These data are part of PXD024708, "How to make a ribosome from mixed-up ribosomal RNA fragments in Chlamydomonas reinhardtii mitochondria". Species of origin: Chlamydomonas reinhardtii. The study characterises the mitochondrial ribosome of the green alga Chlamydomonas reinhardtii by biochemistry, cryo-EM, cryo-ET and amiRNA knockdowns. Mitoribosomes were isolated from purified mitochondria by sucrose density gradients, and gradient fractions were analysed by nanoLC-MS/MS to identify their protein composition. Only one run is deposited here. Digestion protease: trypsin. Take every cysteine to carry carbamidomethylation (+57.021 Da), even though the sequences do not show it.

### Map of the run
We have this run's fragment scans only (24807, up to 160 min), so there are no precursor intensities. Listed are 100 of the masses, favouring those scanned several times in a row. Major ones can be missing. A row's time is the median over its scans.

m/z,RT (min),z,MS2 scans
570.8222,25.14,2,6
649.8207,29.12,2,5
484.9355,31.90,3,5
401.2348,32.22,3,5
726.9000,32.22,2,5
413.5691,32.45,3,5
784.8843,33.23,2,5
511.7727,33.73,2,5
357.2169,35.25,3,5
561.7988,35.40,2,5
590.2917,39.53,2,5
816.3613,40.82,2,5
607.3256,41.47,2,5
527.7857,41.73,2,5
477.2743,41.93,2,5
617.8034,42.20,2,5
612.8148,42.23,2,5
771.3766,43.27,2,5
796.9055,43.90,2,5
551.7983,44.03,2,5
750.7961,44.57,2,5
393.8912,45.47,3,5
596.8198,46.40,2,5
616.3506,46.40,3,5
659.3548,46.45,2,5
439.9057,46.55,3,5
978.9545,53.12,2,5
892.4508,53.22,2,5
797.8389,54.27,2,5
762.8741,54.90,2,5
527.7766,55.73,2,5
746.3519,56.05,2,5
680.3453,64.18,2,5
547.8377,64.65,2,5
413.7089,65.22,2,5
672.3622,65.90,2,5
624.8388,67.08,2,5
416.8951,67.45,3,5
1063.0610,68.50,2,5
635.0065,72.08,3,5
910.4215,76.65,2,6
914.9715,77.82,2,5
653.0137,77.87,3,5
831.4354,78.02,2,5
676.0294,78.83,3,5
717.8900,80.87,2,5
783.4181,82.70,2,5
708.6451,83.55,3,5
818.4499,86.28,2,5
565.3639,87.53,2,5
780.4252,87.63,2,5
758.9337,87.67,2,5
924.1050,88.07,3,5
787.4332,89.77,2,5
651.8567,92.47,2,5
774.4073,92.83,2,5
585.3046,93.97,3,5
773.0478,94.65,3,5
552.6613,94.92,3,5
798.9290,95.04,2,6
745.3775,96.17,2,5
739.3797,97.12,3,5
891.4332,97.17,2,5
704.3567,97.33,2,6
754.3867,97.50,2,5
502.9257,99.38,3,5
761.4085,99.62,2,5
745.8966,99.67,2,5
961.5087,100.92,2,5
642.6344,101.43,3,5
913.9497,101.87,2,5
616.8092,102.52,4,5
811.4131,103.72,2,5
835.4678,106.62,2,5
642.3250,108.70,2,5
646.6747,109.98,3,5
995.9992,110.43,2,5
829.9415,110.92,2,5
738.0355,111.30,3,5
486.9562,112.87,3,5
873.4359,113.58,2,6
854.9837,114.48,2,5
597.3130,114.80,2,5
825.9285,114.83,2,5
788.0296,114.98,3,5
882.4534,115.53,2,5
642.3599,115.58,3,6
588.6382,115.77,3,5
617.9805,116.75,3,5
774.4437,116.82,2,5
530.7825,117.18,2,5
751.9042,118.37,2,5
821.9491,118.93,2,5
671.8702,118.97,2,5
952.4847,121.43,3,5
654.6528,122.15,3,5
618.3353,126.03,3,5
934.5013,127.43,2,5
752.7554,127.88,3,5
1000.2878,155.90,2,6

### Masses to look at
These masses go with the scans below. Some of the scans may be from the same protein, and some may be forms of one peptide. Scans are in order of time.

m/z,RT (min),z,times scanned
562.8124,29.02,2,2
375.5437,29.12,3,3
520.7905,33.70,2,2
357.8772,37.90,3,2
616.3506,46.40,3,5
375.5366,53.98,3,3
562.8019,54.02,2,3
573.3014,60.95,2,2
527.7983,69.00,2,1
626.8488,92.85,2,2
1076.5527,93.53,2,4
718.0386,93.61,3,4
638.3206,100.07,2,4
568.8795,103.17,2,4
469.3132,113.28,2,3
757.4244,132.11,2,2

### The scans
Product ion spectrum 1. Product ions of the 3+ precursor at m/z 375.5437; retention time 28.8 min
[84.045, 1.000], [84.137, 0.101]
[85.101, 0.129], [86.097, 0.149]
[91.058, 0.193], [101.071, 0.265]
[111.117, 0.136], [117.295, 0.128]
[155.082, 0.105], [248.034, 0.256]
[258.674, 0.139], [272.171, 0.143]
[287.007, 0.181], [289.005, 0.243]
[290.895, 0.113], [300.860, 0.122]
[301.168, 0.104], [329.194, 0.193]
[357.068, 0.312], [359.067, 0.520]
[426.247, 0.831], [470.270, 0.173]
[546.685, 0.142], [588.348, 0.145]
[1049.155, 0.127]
Explained peaks:
y2 +PR	272.17
y3 +G	329.19
y4 +P	426.25
b4	470.27
imm Q-NH3	84.05
imm Q	101.07
Putative peptide: VRVDTQPGPR [0.90]
Protein: Ribosomal protein L27 (CHLRE_01g053600v5, A0A2K3E880)

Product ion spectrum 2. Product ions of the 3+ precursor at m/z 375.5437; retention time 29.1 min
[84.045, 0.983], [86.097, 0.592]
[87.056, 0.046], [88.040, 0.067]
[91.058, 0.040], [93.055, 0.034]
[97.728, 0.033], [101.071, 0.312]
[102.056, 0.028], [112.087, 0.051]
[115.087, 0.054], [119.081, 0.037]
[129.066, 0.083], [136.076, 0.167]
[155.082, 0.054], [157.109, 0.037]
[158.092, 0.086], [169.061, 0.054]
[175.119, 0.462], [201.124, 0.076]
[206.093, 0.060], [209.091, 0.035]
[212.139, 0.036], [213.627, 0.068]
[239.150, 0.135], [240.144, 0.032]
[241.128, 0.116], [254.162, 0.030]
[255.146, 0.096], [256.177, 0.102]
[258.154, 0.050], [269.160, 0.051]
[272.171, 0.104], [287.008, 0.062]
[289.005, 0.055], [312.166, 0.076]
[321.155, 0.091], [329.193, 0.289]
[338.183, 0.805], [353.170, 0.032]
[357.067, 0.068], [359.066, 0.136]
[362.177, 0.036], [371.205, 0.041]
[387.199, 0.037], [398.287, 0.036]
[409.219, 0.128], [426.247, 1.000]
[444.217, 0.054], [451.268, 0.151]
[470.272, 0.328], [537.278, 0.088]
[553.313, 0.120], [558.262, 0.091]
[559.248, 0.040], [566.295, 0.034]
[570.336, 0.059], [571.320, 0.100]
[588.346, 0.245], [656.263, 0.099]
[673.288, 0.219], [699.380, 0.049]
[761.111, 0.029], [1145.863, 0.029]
Same precursor as scan 1 and at about the same time. The peaks in common include that scan's b4, y2, y3 and y4.
Explained peaks:
y1 +R	175.12
y2 +P	272.17
y3 +G	329.19
y4 +P	426.25
y4^2	213.63
b2 +VR	256.18
b4 +VD	470.27
b5 +T	571.32
b6 +Q	699.38
y1-H2O	157.11
y1-NH3	158.09
y2-H2O	254.16
y2-NH3	255.15
y3-NH3	312.17
y4-NH3	409.22
y5-NH3	537.28
b2-NH3	239.15
b5-H2O	553.31
RVD internal	371.21
imm Q-NH3	84.05
imm D	88.04
imm Q	101.07
imm R-NH3	112.09
Putative peptide: VRVDTQPGPR [0.99]
Protein: Ribosomal protein L27 (CHLRE_01g053600v5, A0A2K3E880)
Probably mixed in: TREGNDLYR (3+, m/z 375.19): b2 258.15, y2 338.18, b3 387.20, b4 444.22, y3 451.27, b5 558.26, y4 566.30, b6 673.29

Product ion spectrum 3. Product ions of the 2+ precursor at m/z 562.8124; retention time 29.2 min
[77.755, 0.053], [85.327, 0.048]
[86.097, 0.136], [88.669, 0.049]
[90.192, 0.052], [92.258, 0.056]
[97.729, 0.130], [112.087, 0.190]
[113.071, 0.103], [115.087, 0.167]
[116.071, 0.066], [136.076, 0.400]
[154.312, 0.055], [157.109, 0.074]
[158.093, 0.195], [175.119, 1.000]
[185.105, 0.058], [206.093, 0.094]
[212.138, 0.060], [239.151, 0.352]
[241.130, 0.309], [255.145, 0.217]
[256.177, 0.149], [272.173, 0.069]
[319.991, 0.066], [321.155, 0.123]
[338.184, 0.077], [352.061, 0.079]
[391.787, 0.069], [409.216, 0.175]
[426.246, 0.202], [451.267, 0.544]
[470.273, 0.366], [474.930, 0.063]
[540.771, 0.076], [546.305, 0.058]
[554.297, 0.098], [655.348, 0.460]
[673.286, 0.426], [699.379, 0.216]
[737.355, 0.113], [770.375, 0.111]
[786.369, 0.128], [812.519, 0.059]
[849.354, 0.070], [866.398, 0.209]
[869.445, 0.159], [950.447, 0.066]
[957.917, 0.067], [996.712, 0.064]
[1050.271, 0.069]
Same neutral mass as scan 1, in a different charge state and at about the same time. The peaks in common include that scan's b4, y2 and y4.
Explained peaks:
y1 +R	175.12
y2 +P	272.17
y4 +PG	426.25
y5 +Q	554.30
y6 +T	655.35
y7 +D	770.38
y8 +V	869.45
b2 +VR	256.18
b4 +VD	470.27
b6 +TQ	699.38
y1-H2O	157.11
y1-NH3	158.09
y2-NH3	255.15
y4-NH3	409.22
b2-NH3	239.15
imm R-NH3	112.09
Putative peptide: VRVDTQPGPR [0.99]
Protein: Ribosomal protein L27 (CHLRE_01g053600v5, A0A2K3E880)
Probably mixed in: TREGNDLYR (2+, m/z 562.28): y2 338.18, y3 451.27, b6 673.29, y6 737.36, b7 786.37, y7 866.40

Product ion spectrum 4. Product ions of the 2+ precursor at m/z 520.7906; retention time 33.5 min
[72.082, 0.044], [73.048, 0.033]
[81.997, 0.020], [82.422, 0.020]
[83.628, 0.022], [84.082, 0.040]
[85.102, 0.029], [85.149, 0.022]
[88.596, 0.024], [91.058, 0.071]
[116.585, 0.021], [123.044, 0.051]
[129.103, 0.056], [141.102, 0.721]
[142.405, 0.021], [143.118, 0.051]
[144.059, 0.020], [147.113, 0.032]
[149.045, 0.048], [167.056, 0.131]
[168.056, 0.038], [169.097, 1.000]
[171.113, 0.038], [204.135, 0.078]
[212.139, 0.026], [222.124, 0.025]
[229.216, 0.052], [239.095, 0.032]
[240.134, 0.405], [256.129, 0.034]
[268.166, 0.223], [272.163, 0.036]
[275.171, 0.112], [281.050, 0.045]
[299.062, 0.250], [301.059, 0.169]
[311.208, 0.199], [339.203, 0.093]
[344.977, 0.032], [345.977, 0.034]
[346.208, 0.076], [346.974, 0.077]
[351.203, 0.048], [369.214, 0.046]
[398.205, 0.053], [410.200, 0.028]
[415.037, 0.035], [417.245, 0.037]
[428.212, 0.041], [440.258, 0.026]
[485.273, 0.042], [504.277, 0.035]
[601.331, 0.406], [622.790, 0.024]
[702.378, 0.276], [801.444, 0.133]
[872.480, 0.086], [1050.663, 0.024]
Explained peaks:
y1 +K	147.11
y2 +G	204.14
y3 +A	275.17
y4 +A	346.21
y5 +A	417.25
y6 +S	504.28
y7 +P	601.33
y8 +T	702.38
y9 +V	801.44
y10 +A	872.48
y11^2 +P	485.27
b2 +AP	169.10
b3 +A	240.13
b4 +V	339.20
y1-H2O	129.10
b3-H2O	222.12
a2	141.10
a3	212.14
a4	311.21
AV-CO internal	143.12
AV internal	171.11
PSA internal	256.13
PAV internal	268.17
PAVT internal	369.21
PSAAA internal	398.21
imm V	72.08
imm K-NH3	84.08
Putative peptide: APAVTPSAAAGK [0.99]
Protein: Ribosomal protein L27 (CHLRE_01g053600v5, A0A2K3E880)

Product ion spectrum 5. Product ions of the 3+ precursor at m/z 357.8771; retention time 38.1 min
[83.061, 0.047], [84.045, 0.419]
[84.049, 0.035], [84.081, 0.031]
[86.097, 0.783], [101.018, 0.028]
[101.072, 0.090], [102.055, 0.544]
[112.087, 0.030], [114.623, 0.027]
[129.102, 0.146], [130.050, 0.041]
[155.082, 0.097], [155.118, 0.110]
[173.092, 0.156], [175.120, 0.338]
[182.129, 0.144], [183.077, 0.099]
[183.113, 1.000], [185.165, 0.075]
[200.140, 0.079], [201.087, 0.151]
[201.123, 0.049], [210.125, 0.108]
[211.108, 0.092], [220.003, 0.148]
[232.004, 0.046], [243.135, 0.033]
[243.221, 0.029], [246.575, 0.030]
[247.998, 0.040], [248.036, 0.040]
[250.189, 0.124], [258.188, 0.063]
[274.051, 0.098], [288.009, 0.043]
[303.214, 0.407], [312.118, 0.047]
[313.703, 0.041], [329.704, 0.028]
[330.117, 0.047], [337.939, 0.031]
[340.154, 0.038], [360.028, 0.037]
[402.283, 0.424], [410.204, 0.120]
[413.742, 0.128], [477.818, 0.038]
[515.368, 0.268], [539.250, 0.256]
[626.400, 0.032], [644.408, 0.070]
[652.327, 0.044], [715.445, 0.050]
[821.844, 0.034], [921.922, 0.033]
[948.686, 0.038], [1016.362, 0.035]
Explained peaks:
y1 +R	175.12
y2 +K	303.21
y3 +V	402.28
y4 +L	515.37
y4^2	258.19
y5 +E	644.41
y6 +A	715.45
y5-H2O	626.40
y5-H2O^2	313.70
y7-H2O^2	413.74
b2-H2O	210.13
b2-NH3	211.11
b3-NH3	340.15
b4-H2O	410.20
b5-H2O	539.25
b6-H2O	652.33
a1	101.07
a2	200.14
EA-CO internal	173.09
EA-H2O internal	183.08
EA internal	201.09
EL internal	243.14
imm E-H2O	84.05
imm K-NH3	84.08
imm L/I	86.10
imm E	102.06
imm R-NH3	112.09
Putative peptide: QVEAELVKR [0.99]
Protein: Ribosomal protein L27 (CHLRE_01g053600v5, A0A2K3E880)

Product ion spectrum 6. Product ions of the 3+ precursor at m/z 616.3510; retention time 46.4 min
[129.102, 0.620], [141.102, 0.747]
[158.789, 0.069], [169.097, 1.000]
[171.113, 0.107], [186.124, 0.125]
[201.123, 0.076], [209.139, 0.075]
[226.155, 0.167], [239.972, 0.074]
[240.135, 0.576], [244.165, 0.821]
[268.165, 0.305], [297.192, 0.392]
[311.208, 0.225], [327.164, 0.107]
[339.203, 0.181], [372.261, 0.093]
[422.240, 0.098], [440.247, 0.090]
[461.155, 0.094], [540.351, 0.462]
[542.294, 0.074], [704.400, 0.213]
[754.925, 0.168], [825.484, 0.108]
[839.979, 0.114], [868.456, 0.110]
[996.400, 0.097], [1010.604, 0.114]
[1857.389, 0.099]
Relative to scan 4, the neutral mass is about 806.46 Da heavier. The peaks in common include that scan's b2, b3 and b4. Shifted by that mass: scan 4's y2 to 1010.60 (y10 here).
Explained peaks:
y2 +PK	244.17
y3 +K	372.26
y5 +PA	540.35
y8 +DAV	825.48
y10 +GK	1010.60
y15^2	704.40
y16^2 +T	754.93
y18^2 +AV	839.98
b2 +AP	169.10
b3 +A	240.14
b4 +V	339.20
b5 +T	440.25
y1-H2O	129.10
y2-H2O	226.16
b5-H2O	422.24
a2	141.10
a4	311.21
AV internal	171.11
GK internal	186.12
VT internal	201.12
PAV internal	268.17
PAK internal	297.19
PSAA internal	327.16
Putative peptide: APAVTPSAAAGKDAVPAKPK [0.90]
Protein: Ribosomal protein L27 (CHLRE_01g053600v5, A0A2K3E880)

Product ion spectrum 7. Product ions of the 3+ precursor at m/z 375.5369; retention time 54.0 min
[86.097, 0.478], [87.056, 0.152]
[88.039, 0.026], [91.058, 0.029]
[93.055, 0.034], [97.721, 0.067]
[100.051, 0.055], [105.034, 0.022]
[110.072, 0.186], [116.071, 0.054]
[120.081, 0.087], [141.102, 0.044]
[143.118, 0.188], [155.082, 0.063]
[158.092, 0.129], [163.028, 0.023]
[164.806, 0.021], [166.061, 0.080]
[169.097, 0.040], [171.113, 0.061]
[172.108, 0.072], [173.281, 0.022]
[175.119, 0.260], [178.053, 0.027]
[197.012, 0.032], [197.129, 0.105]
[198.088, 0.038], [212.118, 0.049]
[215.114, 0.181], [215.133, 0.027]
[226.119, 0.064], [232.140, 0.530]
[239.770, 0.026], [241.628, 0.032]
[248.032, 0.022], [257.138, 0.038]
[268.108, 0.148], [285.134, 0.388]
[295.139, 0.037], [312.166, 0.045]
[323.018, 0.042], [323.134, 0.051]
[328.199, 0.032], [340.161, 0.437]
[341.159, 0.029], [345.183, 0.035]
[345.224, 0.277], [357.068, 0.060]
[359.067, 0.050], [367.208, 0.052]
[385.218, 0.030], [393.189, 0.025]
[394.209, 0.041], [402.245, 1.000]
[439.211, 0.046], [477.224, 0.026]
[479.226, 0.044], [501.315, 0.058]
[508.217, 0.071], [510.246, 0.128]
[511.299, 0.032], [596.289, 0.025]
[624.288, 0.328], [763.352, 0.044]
Explained peaks:
y1 +R	175.12
y2 +G	232.14
y3 +I	345.22
y4 +G	402.25
y5 +V	501.32
b2 +FH	285.13
b4 +PG	439.21
b5 +A	510.25
b6 +N	624.29
y1-NH3	158.09
y2-NH3	215.11
y3-NH3	328.20
y4-NH3	385.22
b8-NH3	763.35
a2	257.14
GI-CO internal	143.12
PG internal	155.08
GI internal	171.11
PGA internal	226.12
PGAN internal	340.16
imm L/I	86.10
imm N	87.06
imm H	110.07
imm F	120.08
Putative peptide: FHPGANVGIGR [0.99]
Protein: Ribosomal protein L27 (CHLRE_01g053600v5, A0A2K3E880)

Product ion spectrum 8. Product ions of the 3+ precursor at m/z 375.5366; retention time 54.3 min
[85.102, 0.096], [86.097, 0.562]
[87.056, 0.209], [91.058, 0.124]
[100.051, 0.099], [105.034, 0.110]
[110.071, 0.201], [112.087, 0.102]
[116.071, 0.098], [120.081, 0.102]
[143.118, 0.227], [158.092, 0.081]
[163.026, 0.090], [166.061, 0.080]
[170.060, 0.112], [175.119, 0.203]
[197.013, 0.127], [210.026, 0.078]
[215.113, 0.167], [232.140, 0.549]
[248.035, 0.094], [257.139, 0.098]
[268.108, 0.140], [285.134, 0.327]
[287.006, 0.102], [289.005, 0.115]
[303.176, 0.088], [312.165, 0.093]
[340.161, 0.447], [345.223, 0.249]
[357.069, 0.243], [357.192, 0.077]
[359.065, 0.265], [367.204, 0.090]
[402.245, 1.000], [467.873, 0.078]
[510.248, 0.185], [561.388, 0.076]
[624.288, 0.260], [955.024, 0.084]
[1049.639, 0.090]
The same precursor as scan 7 and at about the same time. Recurring here: scan 7's b2, b5, b6, y1, y2, y3 and y4.
Explained peaks:
y1 +R	175.12
y2 +G	232.14
y3 +I	345.22
y4 +G	402.25
b2 +FH	285.13
b5 +PGA	510.25
b6 +N	624.29
y1-NH3	158.09
y2-NH3	215.11
a2	257.14
PGAN internal	340.16
imm L/I	86.10
imm N	87.06
imm H	110.07
imm R-NH3	112.09
imm F	120.08
Putative peptide: FHPGANVGIGR [0.99]
Protein: Ribosomal protein L27 (CHLRE_01g053600v5, A0A2K3E880)

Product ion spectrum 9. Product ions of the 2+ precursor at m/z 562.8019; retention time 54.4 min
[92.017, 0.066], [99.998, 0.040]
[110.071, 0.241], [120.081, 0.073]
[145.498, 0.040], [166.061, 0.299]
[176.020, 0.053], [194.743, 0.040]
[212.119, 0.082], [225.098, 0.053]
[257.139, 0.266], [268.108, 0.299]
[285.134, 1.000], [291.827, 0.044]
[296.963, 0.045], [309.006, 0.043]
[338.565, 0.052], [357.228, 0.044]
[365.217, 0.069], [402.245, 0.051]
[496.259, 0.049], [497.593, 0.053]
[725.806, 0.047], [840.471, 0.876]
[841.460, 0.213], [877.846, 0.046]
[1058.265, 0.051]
Explained peaks:
y4	402.25
y9	840.47
b2 +FH	285.13
a2	257.14
imm H	110.07
imm F	120.08
Putative peptide: FHPGANVGIGR [0.60]
Protein: Ribosomal protein L27 (CHLRE_01g053600v5, A0A2K3E880), if the peptide is right

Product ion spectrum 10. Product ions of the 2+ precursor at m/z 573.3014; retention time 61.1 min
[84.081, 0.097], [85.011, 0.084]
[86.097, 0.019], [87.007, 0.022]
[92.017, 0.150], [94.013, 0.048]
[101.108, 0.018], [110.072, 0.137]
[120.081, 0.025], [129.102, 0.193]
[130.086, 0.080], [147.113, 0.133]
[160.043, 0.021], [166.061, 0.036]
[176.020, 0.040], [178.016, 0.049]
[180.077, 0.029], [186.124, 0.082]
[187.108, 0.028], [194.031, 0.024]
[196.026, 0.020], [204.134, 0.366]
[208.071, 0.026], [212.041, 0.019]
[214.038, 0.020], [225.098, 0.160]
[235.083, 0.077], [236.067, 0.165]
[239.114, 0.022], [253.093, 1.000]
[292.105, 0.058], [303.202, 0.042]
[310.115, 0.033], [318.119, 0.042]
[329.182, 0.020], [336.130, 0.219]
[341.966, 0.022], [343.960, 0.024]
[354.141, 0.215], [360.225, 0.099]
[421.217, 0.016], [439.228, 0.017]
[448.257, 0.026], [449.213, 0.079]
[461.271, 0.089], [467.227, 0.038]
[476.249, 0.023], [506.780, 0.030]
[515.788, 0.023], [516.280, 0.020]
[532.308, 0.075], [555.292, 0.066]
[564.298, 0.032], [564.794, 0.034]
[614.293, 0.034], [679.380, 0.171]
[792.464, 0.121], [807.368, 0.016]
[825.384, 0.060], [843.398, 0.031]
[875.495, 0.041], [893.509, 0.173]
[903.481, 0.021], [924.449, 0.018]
Explained peaks:
y1 +K	147.11
y2 +G	204.13
y3 +V	303.20
y4 +G	360.23
y5 +T	461.27
y6 +A	532.31
y7 +F	679.38
y8 +I	792.46
y9 +T	893.51
y10^2 +H	515.79
b2 +DH	253.09
b3 +T	354.14
b4 +I	467.23
b5 +F	614.29
b8 +ATG	843.40
y1-H2O	129.10
y1-NH3	130.09
y2-H2O	186.12
y2-NH3	187.11
y9-H2O	875.50
y10-H2O^2	506.78
b2-H2O	235.08
b3-H2O	336.13
b4-H2O	449.21
b8-H2O	825.38
b9-H2O	924.45
a2	225.10
a4	439.23
precursor-H2O^2	564.30
precursor-NH3^2	564.79
HT internal	239.11
ATGV internal	329.18
imm K-NH3	84.08
imm L/I	86.10
imm K	101.11
imm H	110.07
imm F	120.08
Putative peptide: DHTIFATGVGK [0.99]
Protein: Ribosomal protein L27 (CHLRE_01g053600v5, A0A2K3E880)

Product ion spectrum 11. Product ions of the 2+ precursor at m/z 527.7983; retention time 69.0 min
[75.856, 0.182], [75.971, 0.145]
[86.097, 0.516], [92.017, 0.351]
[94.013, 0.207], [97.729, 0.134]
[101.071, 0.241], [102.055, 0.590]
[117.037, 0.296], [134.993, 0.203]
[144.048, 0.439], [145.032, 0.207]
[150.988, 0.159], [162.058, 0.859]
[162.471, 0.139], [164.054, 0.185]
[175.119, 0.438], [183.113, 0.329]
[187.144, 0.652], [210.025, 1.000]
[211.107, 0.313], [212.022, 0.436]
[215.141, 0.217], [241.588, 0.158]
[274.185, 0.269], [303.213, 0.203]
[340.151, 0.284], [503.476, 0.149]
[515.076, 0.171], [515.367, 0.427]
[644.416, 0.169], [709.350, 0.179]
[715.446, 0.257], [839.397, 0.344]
Against scan 5, this peptide measures about 17.03 Da lighter. The peaks in common include scan 5's y1, y2, y4, y5 and y6.
Explained peaks:
y1 +R	175.12
y2 +K	303.21
y4 +LV	515.37
y5 +E	644.42
y6 +A	715.45
b2 +(pyro)-QV	211.11
b3 +E	340.15
a2	183.11
imm L/I	86.10
imm Q	101.07
imm E	102.06
Putative peptide: (pyro)-QVEAELVKR [0.99]
Protein: Ribosomal protein L27 (CHLRE_01g053600v5, A0A2K3E880)

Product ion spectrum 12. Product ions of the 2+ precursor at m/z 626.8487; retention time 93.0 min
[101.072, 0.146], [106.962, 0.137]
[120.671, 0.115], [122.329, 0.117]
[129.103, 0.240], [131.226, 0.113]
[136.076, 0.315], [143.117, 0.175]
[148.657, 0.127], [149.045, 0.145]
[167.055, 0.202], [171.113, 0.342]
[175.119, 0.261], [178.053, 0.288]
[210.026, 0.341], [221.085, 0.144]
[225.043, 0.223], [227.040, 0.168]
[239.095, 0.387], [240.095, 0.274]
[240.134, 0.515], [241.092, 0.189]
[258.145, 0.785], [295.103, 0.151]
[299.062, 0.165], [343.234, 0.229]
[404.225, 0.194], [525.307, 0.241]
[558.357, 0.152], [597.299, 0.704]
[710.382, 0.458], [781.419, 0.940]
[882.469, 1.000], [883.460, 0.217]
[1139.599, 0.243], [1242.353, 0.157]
Explained peaks:
y1 +R	175.12
y5	597.30
y6 +L	710.38
y7 +A	781.42
y8 +T	882.47
y11 +GSL	1139.60
b2 +LG	171.11
b3 +S	258.15
b3-H2O	240.13
b6-H2O	525.31
a2	143.12
imm Y	136.08
Putative peptide: LGSLTALSATYR [0.99]
Protein: Uncharacterized protein (CHLRE_07g313050v5, A0A2K3DIH6)

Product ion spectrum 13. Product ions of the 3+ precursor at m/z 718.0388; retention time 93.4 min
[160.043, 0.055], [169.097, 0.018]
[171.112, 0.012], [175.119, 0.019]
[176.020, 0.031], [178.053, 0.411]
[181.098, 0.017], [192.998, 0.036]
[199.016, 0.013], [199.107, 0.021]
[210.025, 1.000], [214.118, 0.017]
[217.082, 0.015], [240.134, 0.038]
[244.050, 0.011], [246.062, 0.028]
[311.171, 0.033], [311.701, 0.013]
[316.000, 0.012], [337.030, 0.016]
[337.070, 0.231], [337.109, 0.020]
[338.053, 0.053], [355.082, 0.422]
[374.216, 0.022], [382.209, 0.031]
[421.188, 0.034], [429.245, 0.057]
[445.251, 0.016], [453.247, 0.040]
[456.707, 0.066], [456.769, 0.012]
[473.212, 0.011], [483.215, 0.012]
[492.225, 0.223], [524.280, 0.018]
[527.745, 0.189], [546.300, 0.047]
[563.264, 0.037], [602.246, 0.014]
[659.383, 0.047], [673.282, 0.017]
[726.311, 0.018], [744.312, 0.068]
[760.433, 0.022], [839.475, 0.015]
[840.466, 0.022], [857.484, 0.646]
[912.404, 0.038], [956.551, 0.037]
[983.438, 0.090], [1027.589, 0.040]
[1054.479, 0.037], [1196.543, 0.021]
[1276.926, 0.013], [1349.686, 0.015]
Explained peaks:
y1 +R	175.12
y3 +AQ	374.22
y4 +A	445.25
y5 +T	546.30
y6 +L	659.38
y7 +T	760.43
y8 +P	857.48
y8^2	429.25
y9 +V	956.55
y10 +A	1027.59
y18^2	840.47
b2 +TD	217.08
b6	602.25
b7 +A	673.28
b8 +A	744.31
b10 +PA	912.40
b11 +A	983.44
b12 +A	1054.48
b14 +AA	1196.54
y8-H2O	839.48
b8-H2O	726.31
AAA internal	214.12
AAP internal	240.13
AAPA internal	311.17
PAAAA internal	382.21
PAAAAA internal	453.25
Putative peptide: TDGAQEAAPAAAAAVPTLTAAQR [0.99]
Protein: Uncharacterized protein (CHLRE_07g313050v5, A0A2K3DIH6)

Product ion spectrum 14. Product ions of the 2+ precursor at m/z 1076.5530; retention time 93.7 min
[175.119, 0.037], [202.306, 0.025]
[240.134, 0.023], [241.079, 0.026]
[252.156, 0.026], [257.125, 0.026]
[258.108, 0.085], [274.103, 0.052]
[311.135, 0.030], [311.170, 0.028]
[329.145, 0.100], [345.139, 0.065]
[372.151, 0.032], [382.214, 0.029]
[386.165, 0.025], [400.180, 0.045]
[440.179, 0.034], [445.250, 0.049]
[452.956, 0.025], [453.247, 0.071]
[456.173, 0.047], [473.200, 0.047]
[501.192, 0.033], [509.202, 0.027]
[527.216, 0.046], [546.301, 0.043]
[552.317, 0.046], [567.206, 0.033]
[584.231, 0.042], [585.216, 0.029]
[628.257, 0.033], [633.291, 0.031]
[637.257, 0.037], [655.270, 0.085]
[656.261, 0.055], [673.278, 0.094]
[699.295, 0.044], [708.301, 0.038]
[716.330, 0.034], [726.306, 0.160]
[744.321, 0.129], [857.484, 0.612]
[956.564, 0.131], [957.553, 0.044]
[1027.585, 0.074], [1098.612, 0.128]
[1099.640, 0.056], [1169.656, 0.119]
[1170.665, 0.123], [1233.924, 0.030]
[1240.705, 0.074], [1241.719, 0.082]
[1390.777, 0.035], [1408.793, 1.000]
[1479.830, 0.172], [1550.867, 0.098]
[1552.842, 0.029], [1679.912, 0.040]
The same neutral mass as scan 13, in a different charge state and at about the same time. The peaks in common include that scan's b7, b8, y1, y4, y5, y8, y9 and y10.
Explained peaks:
y1 +R	175.12
y4 +AAQ	445.25
y5 +T	546.30
y8 +PTL	857.48
y9 +V	956.56
y10 +A	1027.59
y11 +A	1098.61
y12 +A	1169.66
y13 +A	1240.71
y15 +PA	1408.79
y16 +A	1479.83
y17 +A	1550.87
y18 +E	1679.91
b3 +TDG	274.10
b4 +A	345.14
b5 +Q	473.20
b7 +EA	673.28
b8 +A	744.32
y15-H2O	1390.78
b5-NH3	456.17
b6-H2O	584.23
b6-NH3	585.22
b7-H2O	655.27
b7-NH3	656.26
b8-H2O	726.31
AAP internal	240.13
GAQ internal	257.13
QE internal	258.11
AQE-H2O internal	311.14
AAPA internal	311.17
AQE internal	329.15
DGAQ internal	372.15
GAQE internal	386.17
AQEA internal	400.18
PAAAAA internal	453.25
y12 iso1	1170.67
y13 iso1	1241.72
Putative peptide: TDGAQEAAPAAAAAVPTLTAAQR [0.99]
Protein: Uncharacterized protein (CHLRE_07g313050v5, A0A2K3DIH6)

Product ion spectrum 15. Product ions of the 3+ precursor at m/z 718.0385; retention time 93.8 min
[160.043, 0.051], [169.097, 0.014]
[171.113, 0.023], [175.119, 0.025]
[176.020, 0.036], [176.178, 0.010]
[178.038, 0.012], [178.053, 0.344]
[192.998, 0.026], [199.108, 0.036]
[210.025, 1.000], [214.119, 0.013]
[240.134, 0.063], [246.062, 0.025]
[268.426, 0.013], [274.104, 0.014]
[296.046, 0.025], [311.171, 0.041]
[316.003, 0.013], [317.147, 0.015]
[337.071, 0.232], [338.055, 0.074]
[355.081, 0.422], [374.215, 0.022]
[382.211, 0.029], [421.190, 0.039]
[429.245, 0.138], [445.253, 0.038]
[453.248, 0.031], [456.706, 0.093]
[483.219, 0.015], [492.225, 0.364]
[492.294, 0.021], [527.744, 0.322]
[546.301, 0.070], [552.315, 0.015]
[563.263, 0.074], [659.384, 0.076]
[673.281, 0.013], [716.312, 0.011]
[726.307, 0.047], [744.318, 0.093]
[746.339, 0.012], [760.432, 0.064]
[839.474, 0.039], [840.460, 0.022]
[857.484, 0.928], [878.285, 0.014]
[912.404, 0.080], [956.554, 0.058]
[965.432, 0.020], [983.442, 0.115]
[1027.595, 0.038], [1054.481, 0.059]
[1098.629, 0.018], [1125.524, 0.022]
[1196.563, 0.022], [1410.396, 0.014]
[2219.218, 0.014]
The same precursor as scan 13 and at about the same time. Recurring here: that scan's y5, y6, y7, y8, y8^2, y9, y10 and y18^2.
Explained peaks:
y1 +R	175.12
y3 +AQ	374.22
y4 +A	445.25
y5 +T	546.30
y6 +L	659.38
y7 +T	760.43
y8 +P	857.48
y8^2	429.25
y9 +V	956.55
y10 +A	1027.60
y11 +A	1098.63
y18^2	840.46
b3 +TDG	274.10
b7	673.28
b8 +A	744.32
b10 +PA	912.40
b11 +A	983.44
b12 +A	1054.48
b13 +A	1125.52
b14 +A	1196.56
y8-H2O	839.47
b8-H2O	726.31
b11-H2O	965.43
AAA internal	214.12
AAP internal	240.13
AAPA internal	311.17
PAAAA internal	382.21
PAAAAA internal	453.25
Putative peptide: TDGAQEAAPAAAAAVPTLTAAQR [0.99]
Protein: Uncharacterized protein (CHLRE_07g313050v5, A0A2K3DIH6)

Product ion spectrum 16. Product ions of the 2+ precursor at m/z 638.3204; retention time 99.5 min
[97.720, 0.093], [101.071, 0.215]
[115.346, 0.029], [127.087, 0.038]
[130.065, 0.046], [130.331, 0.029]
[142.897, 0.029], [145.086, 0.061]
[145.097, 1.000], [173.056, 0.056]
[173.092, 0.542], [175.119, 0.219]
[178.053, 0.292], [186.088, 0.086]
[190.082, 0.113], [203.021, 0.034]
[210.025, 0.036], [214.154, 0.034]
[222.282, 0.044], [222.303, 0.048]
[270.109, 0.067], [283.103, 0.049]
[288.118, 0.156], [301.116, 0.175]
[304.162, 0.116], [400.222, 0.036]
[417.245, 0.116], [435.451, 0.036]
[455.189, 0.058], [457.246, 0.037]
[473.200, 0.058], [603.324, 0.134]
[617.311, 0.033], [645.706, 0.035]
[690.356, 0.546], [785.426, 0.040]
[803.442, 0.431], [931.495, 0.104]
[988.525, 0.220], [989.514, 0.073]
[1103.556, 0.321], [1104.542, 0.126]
Explained peaks:
y1 +R	175.12
y2 +E	304.16
y3 +L	417.25
y4 +W	603.32
y5 +S	690.36
y6 +L	803.44
y7 +Q	931.50
y8 +G	988.53
y9 +D	1103.56
b2 +TA	173.09
b3 +D	288.12
b5 +GQ	473.20
y3-NH3	400.22
y6-H2O	785.43
y7-H2O^2	457.25
b3-H2O	270.11
b5-H2O	455.19
a2	145.10
DG internal	173.06
GQ internal	186.09
DGQ internal	301.12
imm Q	101.07
Putative peptide: TADGQLSWLER [0.99]
Protein: Ribosomal protein L27 (CHLRE_01g053600v5, A0A2K3E880)

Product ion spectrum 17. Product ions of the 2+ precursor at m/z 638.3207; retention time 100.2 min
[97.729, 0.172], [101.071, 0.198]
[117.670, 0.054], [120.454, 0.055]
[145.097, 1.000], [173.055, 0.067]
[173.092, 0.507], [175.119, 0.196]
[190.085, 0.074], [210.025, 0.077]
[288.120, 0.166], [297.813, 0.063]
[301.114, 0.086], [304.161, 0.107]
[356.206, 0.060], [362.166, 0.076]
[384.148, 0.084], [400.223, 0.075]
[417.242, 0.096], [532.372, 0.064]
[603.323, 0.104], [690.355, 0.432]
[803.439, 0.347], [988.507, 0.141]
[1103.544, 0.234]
Same precursor as scan 16. The peaks in common include scan 16's y1, y2, y3, y4, y5, y6, y8 and y9.
Explained peaks:
y1 +R	175.12
y2 +E	304.16
y3 +L	417.24
y4 +W	603.32
y5 +S	690.36
y6 +L	803.44
y8 +GQ	988.51
y9 +D	1103.54
b2 +TA	173.09
b3 +D	288.12
y3-NH3	400.22
a2	145.10
DG internal	173.06
DGQ internal	301.11
imm Q	101.07
Putative peptide: TADGQLSWLER [0.99]
Protein: Ribosomal protein L27 (CHLRE_01g053600v5, A0A2K3E880)

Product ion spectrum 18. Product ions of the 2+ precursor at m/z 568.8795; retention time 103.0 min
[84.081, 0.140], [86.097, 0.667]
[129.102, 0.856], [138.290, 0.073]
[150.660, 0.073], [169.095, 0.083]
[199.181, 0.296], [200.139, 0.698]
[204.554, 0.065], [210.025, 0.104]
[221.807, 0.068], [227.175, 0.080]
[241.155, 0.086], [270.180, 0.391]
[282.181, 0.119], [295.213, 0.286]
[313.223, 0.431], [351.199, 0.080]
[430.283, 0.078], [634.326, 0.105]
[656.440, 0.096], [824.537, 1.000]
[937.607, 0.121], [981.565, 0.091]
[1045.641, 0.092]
Explained peaks:
y4	430.28
y6 +LL	656.44
y8 +PA	824.54
y9 +L	937.61
b2 +AK	200.14
b3 +L	313.22
b3-H2O	295.21
PA internal	169.10
LL-CO internal	199.18
LL internal	227.18
LPA internal	282.18
imm K-NH3	84.08
imm L/I	86.10
Putative peptide: AKLPALLALAR [0.90]
Protein: Uncharacterized protein (CHLRE_07g313050v5, A0A2K3DIH6)

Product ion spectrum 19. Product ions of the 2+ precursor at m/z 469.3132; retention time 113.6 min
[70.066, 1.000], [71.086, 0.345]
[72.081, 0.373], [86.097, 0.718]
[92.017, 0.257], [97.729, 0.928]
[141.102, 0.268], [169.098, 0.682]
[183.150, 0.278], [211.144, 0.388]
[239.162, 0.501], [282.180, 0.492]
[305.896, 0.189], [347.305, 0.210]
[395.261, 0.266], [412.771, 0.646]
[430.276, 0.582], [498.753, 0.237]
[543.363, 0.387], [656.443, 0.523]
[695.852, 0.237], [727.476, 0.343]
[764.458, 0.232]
Explained peaks:
y4	430.28
y5 +L	543.36
y6 +L	656.44
y7 +A	727.48
y8^2 +P	412.77
b2 +LP	211.14
b3 +A	282.18
b4 +L	395.26
a2	183.15
PA-CO internal	141.10
PA internal	169.10
imm P	70.07
imm L/I	86.10
Putative peptide: LPALLALAR [0.99]
Protein: Uncharacterized protein (CHLRE_07g313050v5, A0A2K3DIH6)

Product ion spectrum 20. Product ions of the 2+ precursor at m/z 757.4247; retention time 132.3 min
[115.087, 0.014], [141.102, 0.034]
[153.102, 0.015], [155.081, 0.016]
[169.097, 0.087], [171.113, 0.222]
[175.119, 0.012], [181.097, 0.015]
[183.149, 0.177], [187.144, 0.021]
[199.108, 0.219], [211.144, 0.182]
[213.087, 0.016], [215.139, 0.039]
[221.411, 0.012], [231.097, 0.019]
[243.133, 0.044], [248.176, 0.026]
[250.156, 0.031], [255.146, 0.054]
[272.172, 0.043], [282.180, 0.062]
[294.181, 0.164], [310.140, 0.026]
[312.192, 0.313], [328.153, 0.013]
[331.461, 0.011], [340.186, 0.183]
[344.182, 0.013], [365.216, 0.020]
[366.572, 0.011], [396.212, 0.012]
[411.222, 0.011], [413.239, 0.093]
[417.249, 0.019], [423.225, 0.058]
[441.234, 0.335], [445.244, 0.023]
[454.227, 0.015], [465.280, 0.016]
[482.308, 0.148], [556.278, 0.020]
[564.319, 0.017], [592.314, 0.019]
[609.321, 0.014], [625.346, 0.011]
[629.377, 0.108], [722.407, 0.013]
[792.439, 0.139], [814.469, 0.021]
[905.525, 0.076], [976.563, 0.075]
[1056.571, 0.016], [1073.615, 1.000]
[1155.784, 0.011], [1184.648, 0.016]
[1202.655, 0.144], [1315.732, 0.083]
Explained peaks:
y1 +R	175.12
y2 +P	272.17
y4 +PL	482.31
y5 +F	629.38
y6 +Y	792.44
y7 +L	905.53
y8 +A	976.56
y9 +P	1073.62
y10 +E	1202.66
y11 +L	1315.73
b2 +TP	199.11
b3 +L	312.19
b4 +E	441.23
b6 +PA	609.32
b7 +L	722.41
y2-NH3	255.15
y4-NH3	465.28
y10-H2O	1184.65
b2-H2O	181.10
b3-H2O	294.18
b4-H2O	423.23
a2	171.11
a4	413.24
PA-CO internal	141.10
PA internal	169.10
PL-CO internal	183.15
PL internal	211.14
LE-CO internal	215.14
LE internal	243.13
PAL internal	282.18
PLE internal	340.19
LEPA internal	411.22
PALY internal	445.24
PALYF internal	592.31
Putative peptide: TPLEPALYFPLPR [0.99]
Protein: Ribosomal protein L27 (CHLRE_01g053600v5, A0A2K3E880)

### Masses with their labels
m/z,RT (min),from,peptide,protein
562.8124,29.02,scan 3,VRVDTQPGPR,Ribosomal protein L27 (A0A2K3E880)
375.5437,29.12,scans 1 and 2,VRVDTQPGPR,Ribosomal protein L27 (A0A2K3E880)
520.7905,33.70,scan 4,APAVTPSAAAGK,Ribosomal protein L27 (A0A2K3E880)
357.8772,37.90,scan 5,QVEAELVKR,Ribosomal protein L27 (A0A2K3E880)
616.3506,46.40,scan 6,APAVTPSAAAGKDAVPAKPK,Ribosomal protein L27 (A0A2K3E880)
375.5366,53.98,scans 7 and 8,FHPGANVGIGR,Ribosomal protein L27 (A0A2K3E880)
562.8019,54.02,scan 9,FHPGANVGIGR (uncertain),"Ribosomal protein L27 (A0A2K3E880), if the peptide is right"
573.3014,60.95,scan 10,DHTIFATGVGK,Ribosomal protein L27 (A0A2K3E880)
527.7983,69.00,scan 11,(pyro)-QVEAELVKR,Ribosomal protein L27 (A0A2K3E880)
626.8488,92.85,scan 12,LGSLTALSATYR,Uncharacterized protein (A0A2K3DIH6)
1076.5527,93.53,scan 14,TDGAQEAAPAAAAAVPTLTAAQR,Uncharacterized protein (A0A2K3DIH6)
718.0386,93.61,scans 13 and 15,TDGAQEAAPAAAAAVPTLTAAQR,Uncharacterized protein (A0A2K3DIH6)
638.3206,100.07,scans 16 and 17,TADGQLSWLER,Ribosomal protein L27 (A0A2K3E880)
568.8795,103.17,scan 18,AKLPALLALAR,Uncharacterized protein (A0A2K3DIH6)
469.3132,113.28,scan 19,LPALLALAR,Uncharacterized protein (A0A2K3DIH6)
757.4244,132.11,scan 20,TPLEPALYFPLPR,Ribosomal protein L27 (A0A2K3E880)

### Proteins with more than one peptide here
- Scans 1, 2, 3, 4, 5, 6, 7, 8, 10, 11, 16, 17 and 20: 8 peptides of Ribosomal protein L27 (CHLRE_01g053600v5, A0A2K3E880). These scans cover residues 23-54, 92-100, 113-136 and 141-160 of its 167 residues. Scan 9 may belong here too.
- Scans 12, 13, 14, 15, 18 and 19: 4 peptides of Uncharacterized protein (CHLRE_07g313050v5, A0A2K3DIH6). These scans cover residues 40-73 and 82-93 of its 294 residues.